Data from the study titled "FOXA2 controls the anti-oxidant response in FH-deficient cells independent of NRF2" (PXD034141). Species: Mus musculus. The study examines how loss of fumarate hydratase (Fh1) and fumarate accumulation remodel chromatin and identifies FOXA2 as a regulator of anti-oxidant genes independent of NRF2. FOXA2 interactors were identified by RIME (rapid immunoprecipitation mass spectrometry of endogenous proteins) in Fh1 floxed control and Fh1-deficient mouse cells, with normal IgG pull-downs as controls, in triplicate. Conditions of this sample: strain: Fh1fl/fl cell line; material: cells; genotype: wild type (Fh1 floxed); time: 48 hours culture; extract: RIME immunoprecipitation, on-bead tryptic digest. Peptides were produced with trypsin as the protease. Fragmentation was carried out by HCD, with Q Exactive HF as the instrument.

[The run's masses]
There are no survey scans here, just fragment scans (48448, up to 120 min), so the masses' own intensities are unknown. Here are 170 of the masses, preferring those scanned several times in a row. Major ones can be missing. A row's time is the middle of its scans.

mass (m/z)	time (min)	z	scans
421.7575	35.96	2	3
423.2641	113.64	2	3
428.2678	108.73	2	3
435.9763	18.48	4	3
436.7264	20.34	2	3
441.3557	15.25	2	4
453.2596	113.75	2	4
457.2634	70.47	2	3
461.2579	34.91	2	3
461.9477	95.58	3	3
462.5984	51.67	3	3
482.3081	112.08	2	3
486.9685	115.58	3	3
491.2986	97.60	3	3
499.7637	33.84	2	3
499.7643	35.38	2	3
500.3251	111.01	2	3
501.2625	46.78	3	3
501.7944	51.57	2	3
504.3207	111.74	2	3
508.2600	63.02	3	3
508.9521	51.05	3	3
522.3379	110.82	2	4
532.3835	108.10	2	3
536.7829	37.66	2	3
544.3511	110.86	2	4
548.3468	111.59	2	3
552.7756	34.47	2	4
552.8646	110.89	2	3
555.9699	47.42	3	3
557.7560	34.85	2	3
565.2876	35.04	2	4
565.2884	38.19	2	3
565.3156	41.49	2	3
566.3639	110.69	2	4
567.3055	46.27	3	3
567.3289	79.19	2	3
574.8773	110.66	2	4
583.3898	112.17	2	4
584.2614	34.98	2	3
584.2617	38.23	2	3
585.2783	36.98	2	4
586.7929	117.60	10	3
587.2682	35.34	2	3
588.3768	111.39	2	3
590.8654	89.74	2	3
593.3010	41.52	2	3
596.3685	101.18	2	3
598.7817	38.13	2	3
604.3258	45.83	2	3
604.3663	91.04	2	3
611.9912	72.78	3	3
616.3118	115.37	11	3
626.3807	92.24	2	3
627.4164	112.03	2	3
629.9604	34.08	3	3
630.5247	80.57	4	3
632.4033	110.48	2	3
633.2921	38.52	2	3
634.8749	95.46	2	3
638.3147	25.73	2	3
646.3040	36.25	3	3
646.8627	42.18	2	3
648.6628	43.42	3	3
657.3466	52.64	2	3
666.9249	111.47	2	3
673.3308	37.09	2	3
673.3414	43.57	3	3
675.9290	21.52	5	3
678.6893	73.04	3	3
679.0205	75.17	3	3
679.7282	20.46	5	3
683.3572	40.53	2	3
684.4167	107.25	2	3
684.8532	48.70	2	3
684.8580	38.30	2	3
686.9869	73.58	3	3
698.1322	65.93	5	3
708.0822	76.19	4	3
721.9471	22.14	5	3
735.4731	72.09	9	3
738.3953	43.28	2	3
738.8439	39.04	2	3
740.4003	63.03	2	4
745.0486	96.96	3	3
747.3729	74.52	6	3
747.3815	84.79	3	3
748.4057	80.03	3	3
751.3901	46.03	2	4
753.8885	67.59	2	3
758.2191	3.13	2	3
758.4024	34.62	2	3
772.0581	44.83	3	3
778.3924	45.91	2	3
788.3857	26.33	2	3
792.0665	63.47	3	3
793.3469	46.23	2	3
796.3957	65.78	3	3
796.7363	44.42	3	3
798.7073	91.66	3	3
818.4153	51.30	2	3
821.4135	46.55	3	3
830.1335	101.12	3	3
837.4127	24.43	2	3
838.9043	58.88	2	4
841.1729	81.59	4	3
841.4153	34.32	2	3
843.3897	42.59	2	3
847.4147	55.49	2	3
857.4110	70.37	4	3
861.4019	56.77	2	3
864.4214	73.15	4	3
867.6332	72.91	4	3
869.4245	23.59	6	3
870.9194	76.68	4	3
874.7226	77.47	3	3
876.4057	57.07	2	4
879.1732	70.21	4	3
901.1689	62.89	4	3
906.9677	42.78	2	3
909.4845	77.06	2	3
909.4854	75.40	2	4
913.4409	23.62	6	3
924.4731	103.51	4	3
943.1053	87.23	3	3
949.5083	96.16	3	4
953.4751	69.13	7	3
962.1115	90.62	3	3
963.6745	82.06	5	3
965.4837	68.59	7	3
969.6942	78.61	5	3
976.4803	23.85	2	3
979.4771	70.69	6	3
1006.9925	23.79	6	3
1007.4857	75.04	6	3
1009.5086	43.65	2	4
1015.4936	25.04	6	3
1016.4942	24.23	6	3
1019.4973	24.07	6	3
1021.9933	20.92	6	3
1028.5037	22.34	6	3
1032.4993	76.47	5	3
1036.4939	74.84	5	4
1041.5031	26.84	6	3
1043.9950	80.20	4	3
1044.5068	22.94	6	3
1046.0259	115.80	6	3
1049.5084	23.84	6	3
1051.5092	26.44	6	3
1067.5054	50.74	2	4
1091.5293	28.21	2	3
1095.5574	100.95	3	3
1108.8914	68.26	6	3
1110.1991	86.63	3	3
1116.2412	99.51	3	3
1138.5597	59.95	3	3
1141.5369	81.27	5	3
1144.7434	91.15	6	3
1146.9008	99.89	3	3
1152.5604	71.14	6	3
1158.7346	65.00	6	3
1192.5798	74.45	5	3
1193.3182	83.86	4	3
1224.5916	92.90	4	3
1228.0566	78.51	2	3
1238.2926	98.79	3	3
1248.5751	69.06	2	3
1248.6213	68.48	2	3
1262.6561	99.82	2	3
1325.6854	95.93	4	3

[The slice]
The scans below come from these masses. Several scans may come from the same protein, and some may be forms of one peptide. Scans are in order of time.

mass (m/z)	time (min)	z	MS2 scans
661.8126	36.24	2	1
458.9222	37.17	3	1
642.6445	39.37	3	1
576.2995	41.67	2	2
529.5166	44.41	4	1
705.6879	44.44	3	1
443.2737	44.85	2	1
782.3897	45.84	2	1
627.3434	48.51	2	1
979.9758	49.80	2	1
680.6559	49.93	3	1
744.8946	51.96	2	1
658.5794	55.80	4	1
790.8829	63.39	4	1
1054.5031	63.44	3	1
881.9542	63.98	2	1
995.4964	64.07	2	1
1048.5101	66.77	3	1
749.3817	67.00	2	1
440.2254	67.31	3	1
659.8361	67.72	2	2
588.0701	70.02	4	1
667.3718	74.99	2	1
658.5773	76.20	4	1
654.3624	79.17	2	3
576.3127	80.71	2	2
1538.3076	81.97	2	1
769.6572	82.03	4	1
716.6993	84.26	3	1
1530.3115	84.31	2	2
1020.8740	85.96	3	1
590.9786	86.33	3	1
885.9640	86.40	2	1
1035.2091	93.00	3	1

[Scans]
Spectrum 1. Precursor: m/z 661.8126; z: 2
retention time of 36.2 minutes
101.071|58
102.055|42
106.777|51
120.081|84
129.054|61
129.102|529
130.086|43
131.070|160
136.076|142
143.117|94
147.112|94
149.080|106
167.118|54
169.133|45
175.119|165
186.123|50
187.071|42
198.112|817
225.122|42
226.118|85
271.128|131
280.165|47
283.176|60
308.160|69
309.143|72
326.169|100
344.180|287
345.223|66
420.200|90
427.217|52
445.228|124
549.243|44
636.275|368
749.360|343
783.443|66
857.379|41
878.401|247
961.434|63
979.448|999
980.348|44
Proposed sequence: TK[Glutaryl]TEISEMNR
ID confidence: good, 90%
Other possibilities: none found
Assigned peaks: {"immonium E": 102.06, "y_1+": 175.12, "b_2-H2O+": 326.17, "b_2+": 344.18, "y_3+": 420.20, "b_3-H2O+": 427.22, "b_3+": 445.23, "y_4+": 549.24, "y_5+": 636.28, "y_6+": 749.36, "y_7+": 878.40, "y_8-H2O+": 961.43, "y_8+": 979.45}

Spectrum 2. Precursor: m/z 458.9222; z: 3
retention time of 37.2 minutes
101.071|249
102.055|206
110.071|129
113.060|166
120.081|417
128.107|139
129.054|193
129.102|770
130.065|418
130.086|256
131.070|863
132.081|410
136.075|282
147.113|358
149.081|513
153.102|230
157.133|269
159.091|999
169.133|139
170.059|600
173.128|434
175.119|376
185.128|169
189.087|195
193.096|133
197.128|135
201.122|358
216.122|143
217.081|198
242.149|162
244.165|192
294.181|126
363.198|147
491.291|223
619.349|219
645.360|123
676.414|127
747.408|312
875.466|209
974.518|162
Proposed sequence: WSLLQQQKTSR
ID confidence: firm, 99%
Other possibilities: none found
Assigned peaks: {"immonium Q": 101.07, "immonium W": 159.09, "y_1+": 175.12, "y_3+": 363.20, "y_4+": 491.29, "y_5+": 619.35, "y_6+": 747.41, "y_7+": 875.47}

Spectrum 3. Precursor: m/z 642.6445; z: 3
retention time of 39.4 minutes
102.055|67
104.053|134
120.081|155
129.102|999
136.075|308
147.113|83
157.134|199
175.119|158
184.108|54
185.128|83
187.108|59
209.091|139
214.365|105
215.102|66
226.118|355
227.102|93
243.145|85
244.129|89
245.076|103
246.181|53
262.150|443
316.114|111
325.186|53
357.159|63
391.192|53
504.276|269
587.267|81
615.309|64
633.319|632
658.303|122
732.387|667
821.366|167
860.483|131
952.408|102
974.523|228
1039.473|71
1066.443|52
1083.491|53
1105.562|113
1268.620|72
Proposed sequence: KDVDEAYMNKVELESR
ID confidence: firm, 99%
Other possibilities: none found
Assigned peaks: {"immonium E": 102.06, "immonium M": 104.05, "immonium Y": 136.08, "y_1+": 175.12, "DV-CO internal": 187.11, "DV internal": 215.10, "b_2-H2O+": 226.12, "b_2-NH3+": 227.10, "NK internal": 243.15, "b_2+": 244.13, "DE internal": 245.08, "y_2+": 262.15, "DEA internal": 316.11, "b_3-H2O+": 325.19, "y_3+": 391.19, "y_4+": 504.28, "b_5+": 587.27, "y_5-H2O+": 615.31, "y_5+": 633.32, "b_6+": 658.30, "y_6+": 732.39, "b_7+": 821.37, "y_7+": 860.48, "b_8+": 952.41, "y_8+": 974.52, "b_9+": 1066.44, "y_9+": 1105.56, "y_10+": 1268.62}

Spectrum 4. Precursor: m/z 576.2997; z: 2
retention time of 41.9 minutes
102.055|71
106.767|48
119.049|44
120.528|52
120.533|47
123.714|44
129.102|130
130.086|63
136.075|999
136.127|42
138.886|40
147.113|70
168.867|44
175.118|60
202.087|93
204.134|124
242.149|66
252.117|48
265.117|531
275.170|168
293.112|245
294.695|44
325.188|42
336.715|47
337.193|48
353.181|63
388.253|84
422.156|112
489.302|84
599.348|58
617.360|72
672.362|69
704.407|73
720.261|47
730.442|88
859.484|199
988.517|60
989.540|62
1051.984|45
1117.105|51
Proposed sequence: YEELQTLAGK
ID confidence: firm, 98%
Other possibilities: none found
Assigned peaks: {"immonium E": 102.06, "y_1-H2O+": 129.10, "y_1-NH3+": 130.09, "immonium Y": 136.08, "y_1+": 147.11, "y_2+": 204.13, "LQ internal": 242.15, "a_2+": 265.12, "y_3+": 275.17, "b_2+": 293.11, "y_4+": 388.25, "b_3+": 422.16, "y_5+": 489.30, "y_6-H2O+": 599.35, "y_6+": 617.36, "y_7+": 730.44, "y_8+": 859.48, "y_9+": 988.52}

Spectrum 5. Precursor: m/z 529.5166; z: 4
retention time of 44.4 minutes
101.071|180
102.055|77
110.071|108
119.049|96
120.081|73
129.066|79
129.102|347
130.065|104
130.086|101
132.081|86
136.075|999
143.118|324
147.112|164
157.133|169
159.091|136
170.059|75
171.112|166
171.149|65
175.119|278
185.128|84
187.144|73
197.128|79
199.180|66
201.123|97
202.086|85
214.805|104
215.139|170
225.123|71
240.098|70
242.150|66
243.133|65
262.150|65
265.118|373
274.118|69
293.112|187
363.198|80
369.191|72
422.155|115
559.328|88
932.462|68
Proposed sequence: unassigned

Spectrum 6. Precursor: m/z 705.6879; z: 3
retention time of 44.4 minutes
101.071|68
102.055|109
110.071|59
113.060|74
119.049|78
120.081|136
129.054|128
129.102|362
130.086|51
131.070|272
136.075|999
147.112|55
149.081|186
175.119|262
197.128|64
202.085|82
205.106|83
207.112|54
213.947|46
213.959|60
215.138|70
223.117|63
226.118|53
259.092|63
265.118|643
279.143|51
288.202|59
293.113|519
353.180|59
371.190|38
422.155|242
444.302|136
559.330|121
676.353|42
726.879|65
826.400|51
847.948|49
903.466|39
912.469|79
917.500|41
Proposed sequence: YEELQTLAGK[Glutaryl]HGDDLRR
ID confidence: speculative, 35%
Other possibilities: other (fair, 65%)
Assigned peaks: {"immonium Q": 101.07, "immonium E": 102.06, "immonium H": 110.07, "immonium Y": 136.08, "y_1+": 175.12, "TL-H2O internal": 197.13, "TL internal": 215.14, "EE internal": 259.09, "a_2+": 265.12, "b_2+": 293.11, "ELQ-H2O internal": 353.18, "ELQ internal": 371.19, "b_3+": 422.16, "y_3+": 444.30, "y_4+": 559.33, "y_11++": 676.35, "y_12++": 726.88, "y_15-NH3++": 903.47}

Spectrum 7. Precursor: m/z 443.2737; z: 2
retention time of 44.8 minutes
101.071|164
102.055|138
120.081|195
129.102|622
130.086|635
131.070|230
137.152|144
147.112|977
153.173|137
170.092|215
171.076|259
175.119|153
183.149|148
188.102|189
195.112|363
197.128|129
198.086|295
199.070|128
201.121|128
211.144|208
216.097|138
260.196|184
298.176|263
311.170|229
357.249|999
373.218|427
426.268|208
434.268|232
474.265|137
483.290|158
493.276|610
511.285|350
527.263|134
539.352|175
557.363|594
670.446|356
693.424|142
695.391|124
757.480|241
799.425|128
Proposed sequence: QSLLSPLK
ID confidence: firm, 99%
Other possibilities: none found
Assigned peaks: {"a_1+": 101.07, "y_1-H2O+": 129.10, "y_1-NH3+": 130.09, "y_1+": 147.11, "PL-CO internal": 183.15, "a_2+": 188.10, "b_2-H2O+": 198.09, "b_2-NH3+": 199.07, "SL internal": 201.12, "PL internal": 211.14, "b_2+": 216.10, "y_2+": 260.20, "LSP internal": 298.18, "b_3-H2O+": 311.17, "y_3+": 357.25, "y_4-H2O+": 426.27, "precursor-H2O++": 434.27, "b_5-H2O+": 511.29, "y_5-H2O+": 539.35, "y_5+": 557.36, "y_6+": 670.45, "y_7+": 757.48}

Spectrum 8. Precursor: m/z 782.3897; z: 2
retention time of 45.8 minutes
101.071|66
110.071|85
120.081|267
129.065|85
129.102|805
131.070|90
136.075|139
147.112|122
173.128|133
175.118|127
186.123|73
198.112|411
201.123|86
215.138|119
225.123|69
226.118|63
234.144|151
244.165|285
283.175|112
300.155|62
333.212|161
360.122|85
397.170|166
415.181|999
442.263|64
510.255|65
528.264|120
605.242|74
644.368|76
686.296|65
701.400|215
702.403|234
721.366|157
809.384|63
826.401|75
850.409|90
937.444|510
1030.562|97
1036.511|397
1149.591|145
Proposed sequence: DGK[Glutaryl]LVSESSDVVSK
ID confidence: good, 90%
Other possibilities: none found
Assigned peaks: {"y_1-H2O+": 129.10, "y_1+": 147.11, "y_2+": 234.14, "GK[Glutaryl] internal": 300.16, "y_3+": 333.21, "b_3-H2O+": 397.17, "b_3+": 415.18, "b_4-H2O+": 510.26, "b_4+": 528.26, "y_7+": 721.37, "y_8+": 850.41, "y_9+": 937.44, "y_10+": 1036.51, "y_11+": 1149.59}

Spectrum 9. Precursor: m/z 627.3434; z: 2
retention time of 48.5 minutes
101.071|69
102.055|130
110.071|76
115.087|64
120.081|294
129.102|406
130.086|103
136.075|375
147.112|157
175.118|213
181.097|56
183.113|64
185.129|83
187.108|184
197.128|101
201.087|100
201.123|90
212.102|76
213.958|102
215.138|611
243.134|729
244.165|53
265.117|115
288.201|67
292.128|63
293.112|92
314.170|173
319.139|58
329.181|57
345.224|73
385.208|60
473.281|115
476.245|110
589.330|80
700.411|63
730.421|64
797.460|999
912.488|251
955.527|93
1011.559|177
Proposed sequence: LEVDPNIQAVR
ID confidence: firm, 99%
Other possibilities: none found
Assigned peaks: {"immonium Q": 101.07, "immonium E": 102.06, "y_1+": 175.12, "PN internal": 212.10, "a_2+": 215.14, "b_2+": 243.13, "y_3+": 345.22, "y_4+": 473.28, "y_6+": 700.41, "y_7+": 797.46, "y_8+": 912.49, "y_9+": 1011.56}

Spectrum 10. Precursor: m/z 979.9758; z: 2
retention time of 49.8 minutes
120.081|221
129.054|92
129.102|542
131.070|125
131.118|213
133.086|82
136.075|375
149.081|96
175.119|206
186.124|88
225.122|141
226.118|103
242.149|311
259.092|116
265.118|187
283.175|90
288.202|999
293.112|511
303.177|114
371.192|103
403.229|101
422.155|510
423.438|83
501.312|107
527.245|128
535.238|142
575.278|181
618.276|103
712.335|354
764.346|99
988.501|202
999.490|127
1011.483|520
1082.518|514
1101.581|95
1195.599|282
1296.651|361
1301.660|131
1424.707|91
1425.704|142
Against scan 4, this peptide measures about 807.35 Da heavier. Shared peaks include scan 4's b_2+ and b_3+. Moved by the same mass: that scan's y_2+ to 1011.48 (y_8+ here), y_3+ to 1082.52 (y_9+ here), y_4+ to 1195.60 (y_10+ here), y_5+ to 1296.65 (y_11+ here), y_6+ to 1424.71 (y_12+ here).
Proposed sequence: YEELQTLAGK[Glutaryl]HGDDLR
ID confidence: good, 90%
Other possibilities: none found
Assigned peaks: {"immonium Y": 136.08, "y_1+": 175.12, "LQ internal": 242.15, "EE internal": 259.09, "a_2+": 265.12, "y_2+": 288.20, "b_2+": 293.11, "ELQ internal": 371.19, "y_3+": 403.23, "b_3+": 422.16, "b_4+": 535.24, "y_5+": 575.28, "y_6+": 712.34, "b_6+": 764.35, "y_8+": 1011.48, "y_9+": 1082.52, "y_10+": 1195.60, "y_11+": 1296.65, "y_12+": 1424.71, "y_12+ iso1": 1425.70}

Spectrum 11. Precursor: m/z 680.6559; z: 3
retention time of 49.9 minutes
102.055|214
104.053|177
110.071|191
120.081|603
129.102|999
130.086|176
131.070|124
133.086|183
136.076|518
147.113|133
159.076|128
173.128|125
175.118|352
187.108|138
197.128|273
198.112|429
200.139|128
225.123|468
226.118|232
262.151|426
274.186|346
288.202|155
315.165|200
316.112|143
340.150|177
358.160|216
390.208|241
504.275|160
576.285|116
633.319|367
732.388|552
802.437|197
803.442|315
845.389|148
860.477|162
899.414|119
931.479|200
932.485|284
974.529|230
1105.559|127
Compared with scan 3, the neutral mass is about 114.03 Da heavier. Shared peaks include that scan's y_1+, y_2+, y_4+, y_5+, y_6+, y_7+, y_8+ and y_9+. Shifted by that mass: scan 3's b_2+ to 358.16.
Proposed sequence: K[Glutaryl]DVDEAYMNKVELESR
ID confidence: good, 85%
Other possibilities: other (speculative, 15%)
Assigned peaks: {"immonium E": 102.06, "immonium M": 104.05, "immonium Y": 136.08, "y_1+": 175.12, "y_2+": 262.15, "DEA internal": 316.11, "b_2-H2O+": 340.15, "b_2+": 358.16, "y_4+": 504.28, "y_5+": 633.32, "y_6+": 732.39, "y_7+": 860.48, "y_15++": 899.41, "y_8+": 974.53, "y_9+": 1105.56}

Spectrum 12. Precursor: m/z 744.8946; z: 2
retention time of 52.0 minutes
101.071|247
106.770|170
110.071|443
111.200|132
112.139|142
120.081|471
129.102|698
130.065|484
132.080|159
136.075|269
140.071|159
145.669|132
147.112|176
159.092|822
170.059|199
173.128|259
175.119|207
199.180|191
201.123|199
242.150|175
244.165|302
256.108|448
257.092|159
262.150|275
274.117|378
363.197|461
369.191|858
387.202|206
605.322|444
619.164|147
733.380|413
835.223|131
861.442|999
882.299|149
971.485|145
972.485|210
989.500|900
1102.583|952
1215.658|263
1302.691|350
Compared with scan 2, this peptide measures about 114.03 Da heavier. Shared peaks include that scan's y_1+ and y_3+. Shifted by that mass: scan 2's y_4+ to 605.32, y_5+ to 733.38, y_6+ to 861.44, y_7+ to 989.50.
Proposed sequence: WSLLQQQK[Glutaryl]TSR
ID confidence: good, 90%
Other possibilities: none found
Assigned peaks: {"immonium Q": 101.07, "immonium W": 159.09, "SL-CO internal": 173.13, "y_1+": 175.12, "SL internal": 201.12, "LQ internal": 242.15, "b_2-H2O+": 256.11, "y_2+": 262.15, "b_2+": 274.12, "y_3+": 363.20, "b_3-H2O+": 369.19, "b_3+": 387.20, "y_4+": 605.32, "y_5+": 733.38, "y_6+": 861.44, "y_7-H2O+": 971.49, "y_7+": 989.50, "y_8+": 1102.58, "y_9+": 1215.66, "y_10+": 1302.69}

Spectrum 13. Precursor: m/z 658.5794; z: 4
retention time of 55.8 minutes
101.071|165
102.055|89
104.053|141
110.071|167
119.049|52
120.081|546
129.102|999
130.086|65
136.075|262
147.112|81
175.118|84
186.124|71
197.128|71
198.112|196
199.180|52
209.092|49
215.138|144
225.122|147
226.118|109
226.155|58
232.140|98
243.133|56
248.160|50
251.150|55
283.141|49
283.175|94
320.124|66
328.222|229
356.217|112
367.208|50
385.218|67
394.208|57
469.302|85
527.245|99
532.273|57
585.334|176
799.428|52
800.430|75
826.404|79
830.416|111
Proposed sequence: K[Glutaryl]LLEGEESRLESGMQNMSIHTK
ID confidence: tentative, 40%
Other possibilities: other (tentative, 60%)
Assigned peaks: {"immonium Q": 101.07, "immonium E": 102.06, "immonium M": 104.05, "immonium H": 110.07, "y_1-H2O+": 129.10, "y_1-NH3+": 130.09, "y_1+": 147.11, "a_1+": 215.14, "y_2+": 248.16, "a_2+": 328.22, "b_2+": 356.22, "y_3-H2O+": 367.21, "y_3+": 385.22, "b_3+": 469.30, "y_5+": 585.33, "y_7+": 830.42}

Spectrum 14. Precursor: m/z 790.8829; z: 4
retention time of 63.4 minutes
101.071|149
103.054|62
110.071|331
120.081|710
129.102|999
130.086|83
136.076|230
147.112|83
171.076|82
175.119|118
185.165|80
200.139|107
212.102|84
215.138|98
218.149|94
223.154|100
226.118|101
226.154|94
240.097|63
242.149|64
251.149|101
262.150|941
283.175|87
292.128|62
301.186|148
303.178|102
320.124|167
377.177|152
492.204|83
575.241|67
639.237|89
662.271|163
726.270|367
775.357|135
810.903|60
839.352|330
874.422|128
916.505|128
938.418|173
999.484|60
Proposed sequence: QIHEEEIRELQSQISDTSVVLSM[Oxidation]DN[Deamidated]SR
ID confidence: good, 90%
Other possibilities: none found
Assigned peaks: {"a_1+": 101.07, "immonium H": 110.07, "y_1+": 175.12, "IH-CO internal": 223.15, "b_2+": 242.15, "IH internal": 251.15, "y_2+": 262.15, "y_5++": 320.12, "y_3+": 377.18, "y_4+": 492.20, "y_5-CH4SO+": 575.24, "y_5+": 639.24, "y_6-CH4SO+": 662.27, "y_6+": 726.27, "y_7-CH4SO+": 775.36, "b_13++": 810.90, "y_7+": 839.35, "y_8-CH4SO+": 874.42, "y_8+": 938.42}

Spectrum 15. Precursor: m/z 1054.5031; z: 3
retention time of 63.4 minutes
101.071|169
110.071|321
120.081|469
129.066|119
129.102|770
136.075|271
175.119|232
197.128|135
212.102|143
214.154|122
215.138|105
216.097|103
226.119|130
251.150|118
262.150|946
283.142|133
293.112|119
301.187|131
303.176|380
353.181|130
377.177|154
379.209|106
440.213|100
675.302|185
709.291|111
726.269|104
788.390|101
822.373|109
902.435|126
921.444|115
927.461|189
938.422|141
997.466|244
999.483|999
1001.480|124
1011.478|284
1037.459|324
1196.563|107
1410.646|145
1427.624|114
Proposed sequence: QIHEEEIRELQSQISDTSVVLSM[Oxidation]DN[Deamidated]SR isolated at M+1
ID confidence: fair, 75%
Other possibilities: QIHEEEIRELQSQ[Deamidated]ISDTSVVLSM[Oxidation]DN[Deamidated]SR (speculative, 5%); QIHEEEIRELQ[Deamidated]SQISDTSVVLSM[Oxidation]DN[Deamidated]SR (speculative, 5%)
Assigned peaks (first sequence): {"a_1+": 101.07, "immonium H": 110.07, "y_1+": 175.12, "a_2+": 214.15, "y_2+": 262.15, "y_3+": 377.18, "b_3+": 379.21, "b_7++": 440.21, "y_6+": 726.27, "y_8+": 938.42, "y_26+++": 1011.48, "y_13+": 1427.62}

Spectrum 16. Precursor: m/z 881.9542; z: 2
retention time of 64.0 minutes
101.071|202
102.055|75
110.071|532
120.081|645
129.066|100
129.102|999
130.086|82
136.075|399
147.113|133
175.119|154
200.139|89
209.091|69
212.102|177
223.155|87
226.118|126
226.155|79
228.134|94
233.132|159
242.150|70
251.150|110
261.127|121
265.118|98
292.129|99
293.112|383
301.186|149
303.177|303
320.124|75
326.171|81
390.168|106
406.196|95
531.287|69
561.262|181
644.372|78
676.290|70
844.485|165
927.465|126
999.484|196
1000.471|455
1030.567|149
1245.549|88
Proposed sequence: M[Oxidation]LETK[Glutaryl]WSLLQQQK
ID confidence: tentative, 40%
Other possibilities: other (tentative, 60%)
Assigned peaks: {"immonium Q": 101.07, "immonium E": 102.06, "y_1-H2O+": 129.10, "y_1-NH3+": 130.09, "y_1+": 147.11, "a_2+": 233.13, "b_2+": 261.13, "b_3-CH4SO+": 326.17, "b_3+": 390.17, "y_4+": 531.29, "y_5+": 644.37, "y_7+": 844.49, "y_8+": 1030.57}

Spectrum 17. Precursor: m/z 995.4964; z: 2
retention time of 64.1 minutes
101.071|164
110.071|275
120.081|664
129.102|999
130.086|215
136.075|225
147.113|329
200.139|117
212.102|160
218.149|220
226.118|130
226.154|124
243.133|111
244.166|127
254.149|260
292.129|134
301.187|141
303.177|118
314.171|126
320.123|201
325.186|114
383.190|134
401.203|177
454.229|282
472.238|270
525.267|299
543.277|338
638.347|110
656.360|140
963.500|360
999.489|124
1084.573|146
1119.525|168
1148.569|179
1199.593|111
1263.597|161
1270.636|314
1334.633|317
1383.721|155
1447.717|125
Proposed sequence: ASLEAAIADAEQRGEM[Oxidation]AIK
ID confidence: good, 85%
Other possibilities: other (speculative, 15%)
Assigned peaks: {"immonium Q": 101.07, "y_1-H2O+": 129.10, "y_1-NH3+": 130.09, "y_1+": 147.11, "a_3+": 244.17, "b_3-H2O+": 254.15, "LEA internal": 314.17, "b_4-H2O+": 383.19, "b_4+": 401.20, "b_5-H2O+": 454.23, "b_5+": 472.24, "b_6-H2O+": 525.27, "b_6+": 543.28, "b_7-H2O+": 638.35, "b_7+": 656.36, "precursor-CH4SO++": 963.50, "y_10-CH4SO+": 1084.57, "y_10+": 1148.57, "y_11-CH4SO+": 1199.59, "y_11+": 1263.60, "y_12-CH4SO+": 1270.64, "y_12+": 1334.63, "y_13-CH4SO+": 1383.72, "y_13+": 1447.72}

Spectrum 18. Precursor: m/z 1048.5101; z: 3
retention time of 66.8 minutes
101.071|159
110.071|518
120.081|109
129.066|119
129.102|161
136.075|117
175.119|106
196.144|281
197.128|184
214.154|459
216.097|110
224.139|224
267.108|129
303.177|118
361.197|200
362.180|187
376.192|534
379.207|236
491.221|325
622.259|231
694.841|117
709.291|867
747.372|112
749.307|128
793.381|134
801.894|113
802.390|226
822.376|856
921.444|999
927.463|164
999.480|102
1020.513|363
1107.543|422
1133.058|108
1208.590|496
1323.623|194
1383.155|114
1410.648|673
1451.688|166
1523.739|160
Compared with scan 14, the neutral mass is about 16.99 Da lighter. The peaks in common include that scan's y_1+. Shifted by that mass: that scan's y_6+ to 709.29, y_7+ to 822.38, y_8+ to 921.44.
Proposed sequence: QIHEEEIRELQSQISDTSVVLSMDNSR
ID confidence: firm, 99%
Other possibilities: none found
Assigned peaks: {"a_1+": 101.07, "immonium H": 110.07, "y_1+": 175.12, "a_2+": 214.15, "QS internal": 216.10, "b_2-H2O+": 224.14, "HE internal": 267.11, "b_3-H2O+": 361.20, "b_3-NH3+": 362.18, "y_3+": 376.19, "b_3+": 379.21, "y_4+": 491.22, "y_5+": 622.26, "b_11-NH3++": 694.84, "y_6+": 709.29, "b_6-NH3+": 749.31, "b_13-H2O++": 801.89, "b_13-NH3++": 802.39, "y_7+": 822.38, "y_8+": 921.44, "y_9+": 1020.51, "y_10+": 1107.54, "y_20++": 1133.06, "y_11+": 1208.59, "y_12+": 1323.62, "y_24++": 1383.16, "y_13+": 1410.65, "y_25++": 1451.69, "y_14+": 1523.74}

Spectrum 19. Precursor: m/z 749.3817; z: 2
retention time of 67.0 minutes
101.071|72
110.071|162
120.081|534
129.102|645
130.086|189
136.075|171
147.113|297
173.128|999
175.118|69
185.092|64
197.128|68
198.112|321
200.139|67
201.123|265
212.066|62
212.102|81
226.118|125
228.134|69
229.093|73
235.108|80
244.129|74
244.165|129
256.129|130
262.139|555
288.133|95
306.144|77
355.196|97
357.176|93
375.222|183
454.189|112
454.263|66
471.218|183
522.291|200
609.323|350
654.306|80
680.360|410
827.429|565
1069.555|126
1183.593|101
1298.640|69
Proposed sequence: SLNNK[Glutaryl]FASFIDK
ID confidence: good, 90%
Other possibilities: none found
Assigned peaks: {"immonium F": 120.08, "y_1-H2O+": 129.10, "y_1-NH3+": 130.09, "y_1+": 147.11, "a_2+": 173.13, "LN-CO internal": 200.14, "b_2+": 201.12, "LN internal": 228.13, "NN internal": 229.09, "SF internal": 235.11, "y_2-H2O+": 244.13, "y_2+": 262.14, "FAS-H2O internal": 288.13, "FAS internal": 306.14, "NK[Glutaryl] internal": 357.18, "y_3+": 375.22, "NNK[Glutaryl] internal": 471.22, "y_4+": 522.29, "y_5+": 609.32, "b_5-NH3+": 654.31, "y_6+": 680.36, "y_7+": 827.43, "y_8+": 1069.56, "y_9+": 1183.59}

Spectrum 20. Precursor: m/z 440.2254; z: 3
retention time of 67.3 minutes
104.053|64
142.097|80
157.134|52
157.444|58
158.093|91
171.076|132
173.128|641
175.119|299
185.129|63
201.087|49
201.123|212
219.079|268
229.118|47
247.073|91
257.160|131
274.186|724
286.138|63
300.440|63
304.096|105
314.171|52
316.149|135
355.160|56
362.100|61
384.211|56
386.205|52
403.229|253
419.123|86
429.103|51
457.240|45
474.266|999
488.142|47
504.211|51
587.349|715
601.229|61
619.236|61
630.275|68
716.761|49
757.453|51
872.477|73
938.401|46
Proposed sequence: SLDMDGIIAEVR
ID confidence: firm, 99%
Other possibilities: none found
Assigned peaks: {"immonium M": 104.05, "IA-CO internal": 157.13, "y_1-NH3+": 158.09, "a_2+": 173.13, "y_1+": 175.12, "IA internal": 185.13, "AE internal": 201.09, "b_2+": 201.12, "DM-CO internal": 219.08, "LD internal": 229.12, "DM internal": 247.07, "y_2-NH3+": 257.16, "y_2+": 274.19, "DGI internal": 286.14, "MDG internal": 304.10, "IAE internal": 314.17, "b_3+": 316.15, "DMD internal": 362.10, "y_3-NH3+": 386.21, "y_3+": 403.23, "DMDG internal": 419.12, "y_4-NH3+": 457.24, "y_4+": 474.27, "y_5+": 587.35, "b_6-H2O+": 601.23, "b_6+": 619.24, "y_7+": 757.45, "y_8+": 872.48}

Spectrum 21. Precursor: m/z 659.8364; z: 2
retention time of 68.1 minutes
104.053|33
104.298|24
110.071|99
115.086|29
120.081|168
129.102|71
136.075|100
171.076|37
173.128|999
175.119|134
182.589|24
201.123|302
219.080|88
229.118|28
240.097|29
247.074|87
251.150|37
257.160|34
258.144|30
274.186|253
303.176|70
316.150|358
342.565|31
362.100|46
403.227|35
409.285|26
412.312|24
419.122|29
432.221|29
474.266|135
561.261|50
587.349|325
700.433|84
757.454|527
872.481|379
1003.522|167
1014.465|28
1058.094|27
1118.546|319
The same neutral mass as scan 20, in a different charge state. The peaks in common include scan 20's b_3+, y_1+, y_2+, y_3+, y_4+, y_5+, y_7+ and y_8+.
Proposed sequence: SLDMDGIIAEVR
ID confidence: firm, 99%
Other possibilities: none found
Assigned peaks: {"immonium M": 104.05, "a_2+": 173.13, "y_1+": 175.12, "b_2+": 201.12, "DM-CO internal": 219.08, "LD internal": 229.12, "DM internal": 247.07, "y_2-NH3+": 257.16, "y_2+": 274.19, "b_3+": 316.15, "DMD internal": 362.10, "y_3+": 403.23, "DMDG internal": 419.12, "y_4+": 474.27, "y_5+": 587.35, "y_6+": 700.43, "y_7+": 757.45, "y_8+": 872.48, "y_9+": 1003.52, "y_10+": 1118.55}

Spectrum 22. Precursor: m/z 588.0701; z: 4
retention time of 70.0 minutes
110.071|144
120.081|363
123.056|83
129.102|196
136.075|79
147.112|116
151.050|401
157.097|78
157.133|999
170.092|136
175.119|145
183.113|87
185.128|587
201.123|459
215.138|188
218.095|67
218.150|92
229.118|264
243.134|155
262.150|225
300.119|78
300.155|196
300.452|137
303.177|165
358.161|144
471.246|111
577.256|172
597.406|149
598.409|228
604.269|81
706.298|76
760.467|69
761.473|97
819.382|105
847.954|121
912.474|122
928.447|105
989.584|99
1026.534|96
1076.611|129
Proposed sequence: LALDIEITTYRKLLEGEESR
ID confidence: good, 90%
Other possibilities: none found
Assigned peaks: {"immonium Y": 136.08, "a_2+": 157.13, "y_1+": 175.12, "b_2+": 185.13, "y_2+": 262.15, "ALD internal": 300.16, "DIE internal": 358.16, "LDIE internal": 471.25, "y_5+": 577.26, "y_6+": 706.30, "y_7+": 819.38, "y_14++": 847.95, "y_15++": 912.47, "y_17++": 1026.53}

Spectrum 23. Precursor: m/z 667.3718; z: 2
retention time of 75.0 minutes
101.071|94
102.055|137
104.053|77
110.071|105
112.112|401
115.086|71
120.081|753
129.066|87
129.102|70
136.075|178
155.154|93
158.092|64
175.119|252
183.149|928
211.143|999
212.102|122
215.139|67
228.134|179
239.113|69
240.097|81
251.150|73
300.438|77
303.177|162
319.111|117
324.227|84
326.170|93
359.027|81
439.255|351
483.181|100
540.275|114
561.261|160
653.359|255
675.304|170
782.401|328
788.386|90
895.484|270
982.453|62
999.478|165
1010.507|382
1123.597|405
Proposed sequence: [Delta:H(2)C(2)]-LALDIEITTYR
ID confidence: good, 85%
Other possibilities: other (speculative, 15%)
Assigned peaks: {"immonium E": 102.06, "a_1+": 112.11, "immonium Y": 136.08, "y_1-NH3+": 158.09, "y_1+": 175.12, "a_2+": 183.15, "b_2+": 211.14, "IT internal": 215.14, "b_3+": 324.23, "b_4+": 439.26, "y_4+": 540.28, "y_5+": 653.36, "y_6+": 782.40, "y_7+": 895.48, "y_8+": 1010.51, "y_9+": 1123.60}

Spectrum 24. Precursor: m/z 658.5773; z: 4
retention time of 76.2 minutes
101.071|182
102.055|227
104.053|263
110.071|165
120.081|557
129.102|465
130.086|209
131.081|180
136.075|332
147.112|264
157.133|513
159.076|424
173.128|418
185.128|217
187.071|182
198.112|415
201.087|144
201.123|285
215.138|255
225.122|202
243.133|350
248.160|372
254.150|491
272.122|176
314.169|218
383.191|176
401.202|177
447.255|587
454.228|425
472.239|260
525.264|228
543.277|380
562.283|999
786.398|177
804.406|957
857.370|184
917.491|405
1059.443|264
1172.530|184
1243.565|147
Proposed sequence: ASLEAAIADAEQRGEMAIK[Glutaryl]DAQTK
ID confidence: tentative, 40%
Other possibilities: other (tentative, 60%)
Assigned peaks: {"immonium Q": 101.07, "immonium E": 102.06, "immonium M": 104.05, "y_1-H2O+": 129.10, "y_1-NH3+": 130.09, "a_2+": 131.08, "y_1+": 147.11, "AI-CO internal": 157.13, "b_2+": 159.08, "SL-CO internal": 173.13, "AI internal": 185.13, "AD internal": 187.07, "EA internal": 201.09, "SL internal": 201.12, "LE-CO internal": 215.14, "LE-H2O internal": 225.12, "LE internal": 243.13, "y_2+": 248.16, "b_3-H2O+": 254.15, "EAA internal": 272.12, "LEA internal": 314.17, "b_4-H2O+": 383.19, "b_4+": 401.20, "y_4+": 447.26, "b_5-H2O+": 454.23, "b_5+": 472.24, "b_6-H2O+": 525.26, "b_6+": 543.28, "y_5+": 562.28, "y_6-H2O+": 786.40, "y_6+": 804.41, "y_7+": 917.49}

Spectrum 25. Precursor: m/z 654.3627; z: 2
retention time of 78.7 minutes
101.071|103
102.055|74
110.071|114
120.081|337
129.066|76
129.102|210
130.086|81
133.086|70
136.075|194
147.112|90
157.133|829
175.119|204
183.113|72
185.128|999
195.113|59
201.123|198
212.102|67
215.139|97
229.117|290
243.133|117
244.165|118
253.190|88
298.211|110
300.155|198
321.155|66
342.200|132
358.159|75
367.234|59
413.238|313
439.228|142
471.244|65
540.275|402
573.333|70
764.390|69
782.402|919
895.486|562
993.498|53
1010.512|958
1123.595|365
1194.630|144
Compared with scan 23, the neutral mass is about 26.02 Da lighter. The peaks in common include that scan's y_1+, y_4+, y_6+, y_7+, y_8+ and y_9+. Shifted by that mass: scan 23's b_2+ to 185.13, b_3+ to 298.21, b_4+ to 413.24.
Proposed sequence: LALDIEITTYR
ID confidence: firm, 99%
Other possibilities: none found
Assigned peaks: {"immonium E": 102.06, "immonium Y": 136.08, "a_2+": 157.13, "y_1+": 175.12, "b_2+": 185.13, "LD-CO internal": 201.12, "IT internal": 215.14, "LD internal": 229.12, "IE internal": 243.13, "b_3+": 298.21, "ALD internal": 300.16, "y_2-NH3+": 321.16, "LDI internal": 342.20, "DIE internal": 358.16, "b_4+": 413.24, "y_3+": 439.23, "LDIE internal": 471.24, "y_4+": 540.28, "y_6-H2O+": 764.39, "y_6+": 782.40, "y_7+": 895.49, "y_8+": 1010.51, "y_9+": 1123.60, "y_10+": 1194.63}

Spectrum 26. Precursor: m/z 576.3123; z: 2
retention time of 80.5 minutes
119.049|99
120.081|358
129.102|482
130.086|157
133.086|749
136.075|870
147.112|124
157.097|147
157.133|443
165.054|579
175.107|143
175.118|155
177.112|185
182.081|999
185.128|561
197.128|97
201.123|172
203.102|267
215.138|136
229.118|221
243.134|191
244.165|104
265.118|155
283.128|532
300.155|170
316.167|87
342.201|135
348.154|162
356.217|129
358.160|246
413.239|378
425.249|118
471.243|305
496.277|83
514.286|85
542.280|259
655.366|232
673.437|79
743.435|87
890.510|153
Relative to scan 25, the neutral mass is about 156.10 Da lighter. The peaks in common include that scan's b_2+ and b_4+. Shifted by that mass: scan 25's y_3+ to 283.13 (y_2+ here).
Proposed sequence: LALDIEITTY
ID confidence: firm, 99%
Other possibilities: none found
Assigned peaks: {"immonium Y": 136.08, "a_2+": 157.13, "y_1+": 182.08, "b_2+": 185.13, "y_2-H2O+": 265.12, "y_2+": 283.13, "ALD internal": 300.16, "LDI internal": 342.20, "IEI internal": 356.22, "DIE internal": 358.16, "b_4+": 413.24, "LDIE internal": 471.24, "b_6+": 655.37}

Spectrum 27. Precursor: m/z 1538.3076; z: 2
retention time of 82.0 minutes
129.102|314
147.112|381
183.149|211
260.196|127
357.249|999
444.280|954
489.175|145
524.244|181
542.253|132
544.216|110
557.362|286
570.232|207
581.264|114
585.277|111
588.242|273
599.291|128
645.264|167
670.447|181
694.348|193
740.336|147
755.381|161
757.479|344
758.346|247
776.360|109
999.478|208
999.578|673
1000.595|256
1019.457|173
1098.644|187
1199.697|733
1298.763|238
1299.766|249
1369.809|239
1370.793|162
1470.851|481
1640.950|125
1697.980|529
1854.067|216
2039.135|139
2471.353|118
Against scan 7, this peptide measures about 2190.07 Da heavier. Shared peaks include scan 7's y_1+, y_2+, y_3+, y_5+, y_6+ and y_7+.
Proposed sequence: GSM[Oxidation]GTGVGLGGFGGAGVGGITAVTVNQSLLSPLK
ID confidence: firm, 99%
Other possibilities: none found
Assigned peaks: {"y_1-H2O+": 129.10, "y_1+": 147.11, "y_2+": 260.20, "y_3+": 357.25, "y_4+": 444.28, "b_6-H2O+": 489.18, "b_7-CH4SO+": 542.25, "y_5+": 557.36, "b_7-H2O+": 588.24, "b_8-H2O+": 645.26, "y_6+": 670.45, "y_7+": 757.48, "b_9-H2O+": 758.35, "b_9+": 776.36, "y_9+": 999.58, "b_12-H2O+": 1019.46, "y_10+": 1098.64, "y_11+": 1199.70, "y_12+": 1298.76, "y_12+ iso1": 1299.77, "y_13+": 1369.81, "y_14+": 1470.85, "y_16+": 1640.95, "y_17+": 1697.98, "y_19+": 1854.07, "y_22+": 2039.14}

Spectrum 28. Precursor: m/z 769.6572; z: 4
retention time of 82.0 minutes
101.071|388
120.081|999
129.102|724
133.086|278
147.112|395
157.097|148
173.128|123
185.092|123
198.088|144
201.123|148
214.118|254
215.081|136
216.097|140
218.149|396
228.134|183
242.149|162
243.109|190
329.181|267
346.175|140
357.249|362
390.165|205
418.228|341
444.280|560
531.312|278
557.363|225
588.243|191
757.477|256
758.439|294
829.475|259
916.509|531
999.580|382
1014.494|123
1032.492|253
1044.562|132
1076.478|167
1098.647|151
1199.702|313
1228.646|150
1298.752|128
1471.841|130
Same neutral mass as scan 27, in a different charge state and at about the same time. The peaks in common include that scan's y_3+, y_4+, y_5+, y_7+, y_9+, y_10+, y_11+ and y_12+.
Proposed sequence: GSM[Oxidation]GTGVGLGGFGGAGVGGITAVTVNQSLLSPLK
ID confidence: good, 90%
Other possibilities: none found
Assigned peaks: {"immonium Q": 101.07, "immonium F": 120.08, "y_1-H2O+": 129.10, "y_1+": 147.11, "GTG-H2O internal": 198.09, "GVG internal": 214.12, "GTG internal": 216.10, "GLG internal": 228.13, "GGAG internal": 243.11, "QSL internal": 329.18, "y_3+": 357.25, "y_4+": 444.28, "y_5+": 557.36, "b_7-H2O+": 588.24, "y_7+": 757.48, "y_9+": 999.58, "b_13-H2O+": 1076.48, "y_10+": 1098.65, "y_11+": 1199.70, "y_12+": 1298.75}

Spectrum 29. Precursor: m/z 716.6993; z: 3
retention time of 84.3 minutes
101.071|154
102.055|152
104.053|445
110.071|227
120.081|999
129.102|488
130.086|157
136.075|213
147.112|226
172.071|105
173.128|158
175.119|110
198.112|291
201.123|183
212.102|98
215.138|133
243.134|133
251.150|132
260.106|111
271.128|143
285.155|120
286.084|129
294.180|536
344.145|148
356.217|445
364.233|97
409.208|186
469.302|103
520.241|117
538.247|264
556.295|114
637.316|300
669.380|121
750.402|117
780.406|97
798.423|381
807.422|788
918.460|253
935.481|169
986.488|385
Proposed sequence: LK[Glutaryl]LEAELGNMQGLVEDFK
ID confidence: good, 90%
Other possibilities: none found
Assigned peaks: {"immonium Q": 101.07, "immonium E": 102.06, "immonium M": 104.05, "immonium F": 120.08, "y_1-H2O+": 129.10, "y_1-NH3+": 130.09, "y_1+": 147.11, "GN internal": 172.07, "LE-CO internal": 215.14, "LE internal": 243.13, "MQ internal": 260.11, "LGN internal": 285.16, "y_2+": 294.18, "VED internal": 344.15, "b_2+": 356.22, "y_3+": 409.21, "b_3+": 469.30, "y_4-H2O+": 520.24, "y_4+": 538.25, "K[Glutaryl]LEA internal": 556.30, "y_5+": 637.32, "b_5+": 669.38, "y_6+": 750.40, "b_6-H2O+": 780.41, "b_6+": 798.42, "y_7+": 807.42, "y_8-NH3+": 918.46, "y_8+": 935.48}

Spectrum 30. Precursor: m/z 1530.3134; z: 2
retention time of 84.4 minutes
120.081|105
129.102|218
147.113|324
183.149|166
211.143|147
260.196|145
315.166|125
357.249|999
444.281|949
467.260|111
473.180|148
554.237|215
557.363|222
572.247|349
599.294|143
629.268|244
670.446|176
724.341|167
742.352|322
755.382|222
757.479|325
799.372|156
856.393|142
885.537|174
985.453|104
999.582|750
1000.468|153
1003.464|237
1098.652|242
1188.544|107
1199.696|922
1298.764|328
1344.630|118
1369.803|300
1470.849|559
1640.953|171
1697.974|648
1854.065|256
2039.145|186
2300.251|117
Against scan 28, this peptide measures about 15.99 Da lighter. Recurring here: scan 28's y_3+, y_4+, y_5+, y_7+, y_9+, y_10+, y_11+ and y_12+.
Proposed sequence: GSMGTGVGLGGFGGAGVGGITAVTVNQSLLSPLK
ID confidence: firm, 99%
Other possibilities: none found
Assigned peaks: {"immonium F": 120.08, "y_1-H2O+": 129.10, "y_1+": 147.11, "PL-CO internal": 183.15, "PL internal": 211.14, "y_2+": 260.20, "TVN internal": 315.17, "y_3+": 357.25, "y_4+": 444.28, "b_6-H2O+": 473.18, "y_5+": 557.36, "b_7-H2O+": 572.25, "b_8-H2O+": 629.27, "y_6+": 670.45, "b_9-H2O+": 742.35, "y_7+": 757.48, "b_10-H2O+": 799.37, "b_11-H2O+": 856.39, "y_8+": 885.54, "y_9+": 999.58, "b_12-H2O+": 1003.46, "y_10+": 1098.65, "b_15-H2O+": 1188.54, "y_11+": 1199.70, "y_12+": 1298.76, "b_17-H2O+": 1344.63, "y_13+": 1369.80, "y_14+": 1470.85, "y_16+": 1640.95, "y_17+": 1697.97, "y_19+": 1854.07, "y_22+": 2039.15, "y_25+": 2300.25}

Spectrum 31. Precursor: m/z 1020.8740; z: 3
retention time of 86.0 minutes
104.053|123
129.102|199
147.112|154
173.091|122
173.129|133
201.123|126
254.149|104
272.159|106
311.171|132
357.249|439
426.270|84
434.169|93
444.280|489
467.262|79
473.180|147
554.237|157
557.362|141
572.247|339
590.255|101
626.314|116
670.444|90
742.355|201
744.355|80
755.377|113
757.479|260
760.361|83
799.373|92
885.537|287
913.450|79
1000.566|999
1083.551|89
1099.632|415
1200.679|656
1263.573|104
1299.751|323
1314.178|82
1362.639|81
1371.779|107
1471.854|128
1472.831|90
Against scan 30, the neutral mass is about 0.99 Da heavier. Recurring here: that scan's y_1+, y_3+, y_4+, y_5+, y_6+, y_7+ and y_8+. Moved by the same mass: scan 30's y_9+ to 1000.57, y_10+ to 1099.63, y_11+ to 1200.68, y_12+ to 1299.75.
Proposed sequence: GSMGTGVGLGGFGGAGVGGITAVTVN[Deamidated]QSLLSPLK
ID confidence: firm, 98%
Other possibilities: none found
Assigned peaks: {"immonium M": 104.05, "y_1-H2O+": 129.10, "y_1+": 147.11, "TA internal": 173.09, "VT-CO internal": 173.13, "VT internal": 201.12, "GIT-H2O internal": 254.15, "GIT internal": 272.16, "y_3+": 357.25, "y_4-H2O+": 426.27, "b_5+": 434.17, "y_4+": 444.28, "b_6-H2O+": 473.18, "y_5+": 557.36, "b_7-H2O+": 572.25, "b_7+": 590.26, "y_6+": 670.44, "b_9-H2O+": 742.36, "y_7+": 757.48, "b_9+": 760.36, "b_10-H2O+": 799.37, "y_8+": 885.54, "y_9+": 1000.57, "y_10+": 1099.63, "y_11+": 1200.68, "b_16+": 1263.57, "y_12+": 1299.75, "b_17+": 1362.64}

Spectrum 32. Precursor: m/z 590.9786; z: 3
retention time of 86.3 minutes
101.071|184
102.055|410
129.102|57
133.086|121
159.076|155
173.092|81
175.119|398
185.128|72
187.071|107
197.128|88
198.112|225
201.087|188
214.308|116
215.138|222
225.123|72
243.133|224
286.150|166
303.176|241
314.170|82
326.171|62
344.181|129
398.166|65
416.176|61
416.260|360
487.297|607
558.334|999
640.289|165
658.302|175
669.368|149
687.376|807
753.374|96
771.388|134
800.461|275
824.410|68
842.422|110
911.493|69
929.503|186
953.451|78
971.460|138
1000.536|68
Proposed sequence: DAQTK[Glutaryl]LAELEAALQR
ID confidence: good, 90%
Other possibilities: none found
Assigned peaks: {"immonium Q": 101.07, "immonium E": 102.06, "a_2+": 159.08, "AE-CO internal": 173.09, "y_1+": 175.12, "LA internal": 185.13, "b_2+": 187.07, "AE internal": 201.09, "EL-CO internal": 215.14, "EL-H2O internal": 225.12, "EL internal": 243.13, "y_2-NH3+": 286.15, "y_2+": 303.18, "LAE internal": 314.17, "TK[Glutaryl]-H2O internal": 326.17, "TK[Glutaryl] internal": 344.18, "b_4-H2O+": 398.17, "b_4+": 416.18, "y_3+": 416.26, "y_4+": 487.30, "y_5+": 558.33, "b_5-H2O+": 640.29, "b_5+": 658.30, "y_6-H2O+": 669.37, "y_6+": 687.38, "b_6-H2O+": 753.37, "b_6+": 771.39, "y_7+": 800.46, "b_7-H2O+": 824.41, "b_7+": 842.42, "y_8-H2O+": 911.49, "y_8+": 929.50, "b_8-H2O+": 953.45, "b_8+": 971.46, "y_9+": 1000.54}

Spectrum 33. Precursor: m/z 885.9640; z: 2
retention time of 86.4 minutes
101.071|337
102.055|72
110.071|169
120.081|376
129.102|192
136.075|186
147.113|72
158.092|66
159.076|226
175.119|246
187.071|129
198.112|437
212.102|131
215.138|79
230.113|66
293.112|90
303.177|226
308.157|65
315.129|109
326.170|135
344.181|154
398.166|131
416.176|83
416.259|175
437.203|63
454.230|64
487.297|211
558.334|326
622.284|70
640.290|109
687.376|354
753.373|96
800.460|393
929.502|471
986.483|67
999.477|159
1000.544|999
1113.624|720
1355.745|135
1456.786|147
Same neutral mass as scan 32, in a different charge state and at about the same time. Shared peaks include scan 32's y_2+, y_3+, y_4+, y_5+, y_6+, y_7+, y_8+ and y_9+.
Proposed sequence: DAQTK[Glutaryl]LAELEAALQR
ID confidence: good, 90%
Other possibilities: none found
Assigned peaks: {"immonium Q": 101.07, "immonium E": 102.06, "y_1-NH3+": 158.09, "a_2+": 159.08, "y_1+": 175.12, "b_2+": 187.07, "QT-H2O internal": 212.10, "QT internal": 230.11, "y_2+": 303.18, "b_3+": 315.13, "TK[Glutaryl]-H2O internal": 326.17, "TK[Glutaryl] internal": 344.18, "b_4-H2O+": 398.17, "b_4+": 416.18, "y_3+": 416.26, "y_4+": 487.30, "y_5+": 558.33, "b_5-H2O+": 640.29, "y_6+": 687.38, "b_6-H2O+": 753.37, "y_7+": 800.46, "y_8+": 929.50, "y_9+": 1000.54, "y_10+": 1113.62, "y_11+": 1355.75, "y_12+": 1456.79}

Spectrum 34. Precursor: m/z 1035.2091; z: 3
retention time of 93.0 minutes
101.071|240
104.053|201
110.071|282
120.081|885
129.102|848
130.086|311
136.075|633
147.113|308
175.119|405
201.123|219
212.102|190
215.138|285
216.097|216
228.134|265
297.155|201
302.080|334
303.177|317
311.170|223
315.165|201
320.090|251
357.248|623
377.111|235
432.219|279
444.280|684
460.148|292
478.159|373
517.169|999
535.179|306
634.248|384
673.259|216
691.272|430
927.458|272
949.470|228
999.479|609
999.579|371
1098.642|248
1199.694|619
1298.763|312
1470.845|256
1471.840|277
Proposed sequence: [Formyl]-GSM[Oxidation]GTGVGLGGFGGAGVGGITAVTVNQSLLSPLK
ID confidence: tentative, 40%
Other possibilities: other (tentative, 60%)
Assigned peaks: {"immonium Q": 101.07, "immonium M": 104.05, "immonium F": 120.08, "y_1-H2O+": 129.10, "y_1-NH3+": 130.09, "y_1+": 147.11, "VT internal": 201.12, "IT internal": 215.14, "QS internal": 216.10, "GLG internal": 228.13, "TVN-H2O internal": 297.16, "b_3-H2O+": 302.08, "TVN internal": 315.17, "b_3+": 320.09, "y_3+": 357.25, "b_4+": 377.11, "y_4+": 444.28, "b_5-H2O+": 460.15, "b_5+": 478.16, "b_6-H2O+": 517.17, "b_6+": 535.18, "b_7+": 634.25, "b_8-H2O+": 673.26, "b_8+": 691.27, "y_9+": 999.58, "y_10+": 1098.64, "y_11+": 1199.69, "y_12+": 1298.76, "y_14+": 1470.85, "y_14+ iso1": 1471.84}

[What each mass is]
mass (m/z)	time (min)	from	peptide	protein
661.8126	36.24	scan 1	TK[Glutaryl]TEISEMNR	Krt8 (or a close relative)
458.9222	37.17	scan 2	WSLLQQQKTSR	Krt8 (or a close relative)
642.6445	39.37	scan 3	KDVDEAYMNKVELESR	Krt8 (or a close relative)
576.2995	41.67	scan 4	YEELQTLAGK	Krt8 (or a close relative)
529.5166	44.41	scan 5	unlabelled	-
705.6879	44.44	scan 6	YEELQTLAGK[Glutaryl]HGDDLRR (only a guess)	Krt8 (or a close relative), if the peptide is right
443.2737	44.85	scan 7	QSLLSPLK	Krt8 (or a close relative)
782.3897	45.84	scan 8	DGK[Glutaryl]LVSESSDVVSK	Krt8 (or a close relative)
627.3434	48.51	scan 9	LEVDPNIQAVR	Krt8 (or a close relative)
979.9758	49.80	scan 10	YEELQTLAGK[Glutaryl]HGDDLR	Krt8 (or a close relative)
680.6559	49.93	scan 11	K[Glutaryl]DVDEAYMNKVELESR	Krt8 (or a close relative)
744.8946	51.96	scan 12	WSLLQQQK[Glutaryl]TSR	Krt8 (or a close relative)
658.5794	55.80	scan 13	K[Glutaryl]LLEGEESRLESGMQNMSIHTK (only a guess)	Krt8 (or a close relative), if the peptide is right
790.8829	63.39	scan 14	QIHEEEIRELQSQISDTSVVLSM[Oxidation]DN[Deamidated]SR	Krt8 (or a close relative)
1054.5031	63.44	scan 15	QIHEEEIRELQSQISDTSVVLSM[Oxidation]DN[Deamidated]SR isolated at M+1 (modification uncertain)	Krt8 (or a close relative)
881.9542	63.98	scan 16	M[Oxidation]LETK[Glutaryl]WSLLQQQK (only a guess)	Krt8 (or a close relative), if the peptide is right
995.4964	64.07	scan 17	ASLEAAIADAEQRGEM[Oxidation]AIK	Krt8 (or a close relative)
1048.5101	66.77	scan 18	QIHEEEIRELQSQISDTSVVLSMDNSR	Krt8 (or a close relative)
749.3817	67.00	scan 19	SLNNK[Glutaryl]FASFIDK	Krt8 (or a close relative)
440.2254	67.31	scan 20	SLDMDGIIAEVR	Krt8 (or a close relative)
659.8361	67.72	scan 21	SLDMDGIIAEVR	Krt8 (or a close relative)
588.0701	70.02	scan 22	LALDIEITTYRKLLEGEESR	Krt8 (or a close relative)
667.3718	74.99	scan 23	[Delta:H(2)C(2)]-LALDIEITTYR	Krt8 (or a close relative)
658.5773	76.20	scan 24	ASLEAAIADAEQRGEMAIK[Glutaryl]DAQTK (only a guess)	Krt8 (or a close relative), if the peptide is right
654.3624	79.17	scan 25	LALDIEITTYR	Krt8 (or a close relative)
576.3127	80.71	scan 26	LALDIEITTY	Krt8 (or a close relative)
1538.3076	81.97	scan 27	GSM[Oxidation]GTGVGLGGFGGAGVGGITAVTVNQSLLSPLK	Krt8 (or a close relative)
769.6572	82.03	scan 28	GSM[Oxidation]GTGVGLGGFGGAGVGGITAVTVNQSLLSPLK	Krt8 (or a close relative)
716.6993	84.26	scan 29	LK[Glutaryl]LEAELGNMQGLVEDFK	Krt8 (or a close relative)
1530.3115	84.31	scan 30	GSMGTGVGLGGFGGAGVGGITAVTVNQSLLSPLK	Krt8 (or a close relative)
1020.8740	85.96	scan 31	GSMGTGVGLGGFGGAGVGGITAVTVN[Deamidated]QSLLSPLK	Krt8 (or a close relative)
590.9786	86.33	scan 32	DAQTK[Glutaryl]LAELEAALQR	Krt8 (or a close relative)
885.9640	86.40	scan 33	DAQTK[Glutaryl]LAELEAALQR	Krt8 (or a close relative)
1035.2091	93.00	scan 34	[Formyl]-GSM[Oxidation]GTGVGLGGFGGAGVGGITAVTVNQSLLSPLK (only a guess)	Krt8 (or a close relative), if the peptide is right

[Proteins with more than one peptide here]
- Scans 1, 2, 3, 4, 7, 8, 9, 10, 11, 12, 14, 15, 17, 18, 19, 20, 21, 22, 23, 25, 26, 27, 28, 29, 30, 31, 32 and 33: 18 peptides of Keratin, type II cytoskeletal 8 (Krt8, P11679). These scans cover residues 50-94, 103-114, 129-139, 165-182, 204-219, 232-270, 292-307, 309-318, 335-368, 388-407 and 477-490 of its 490 residues. Scans 6, 13, 16, 24 and 34 may belong here too.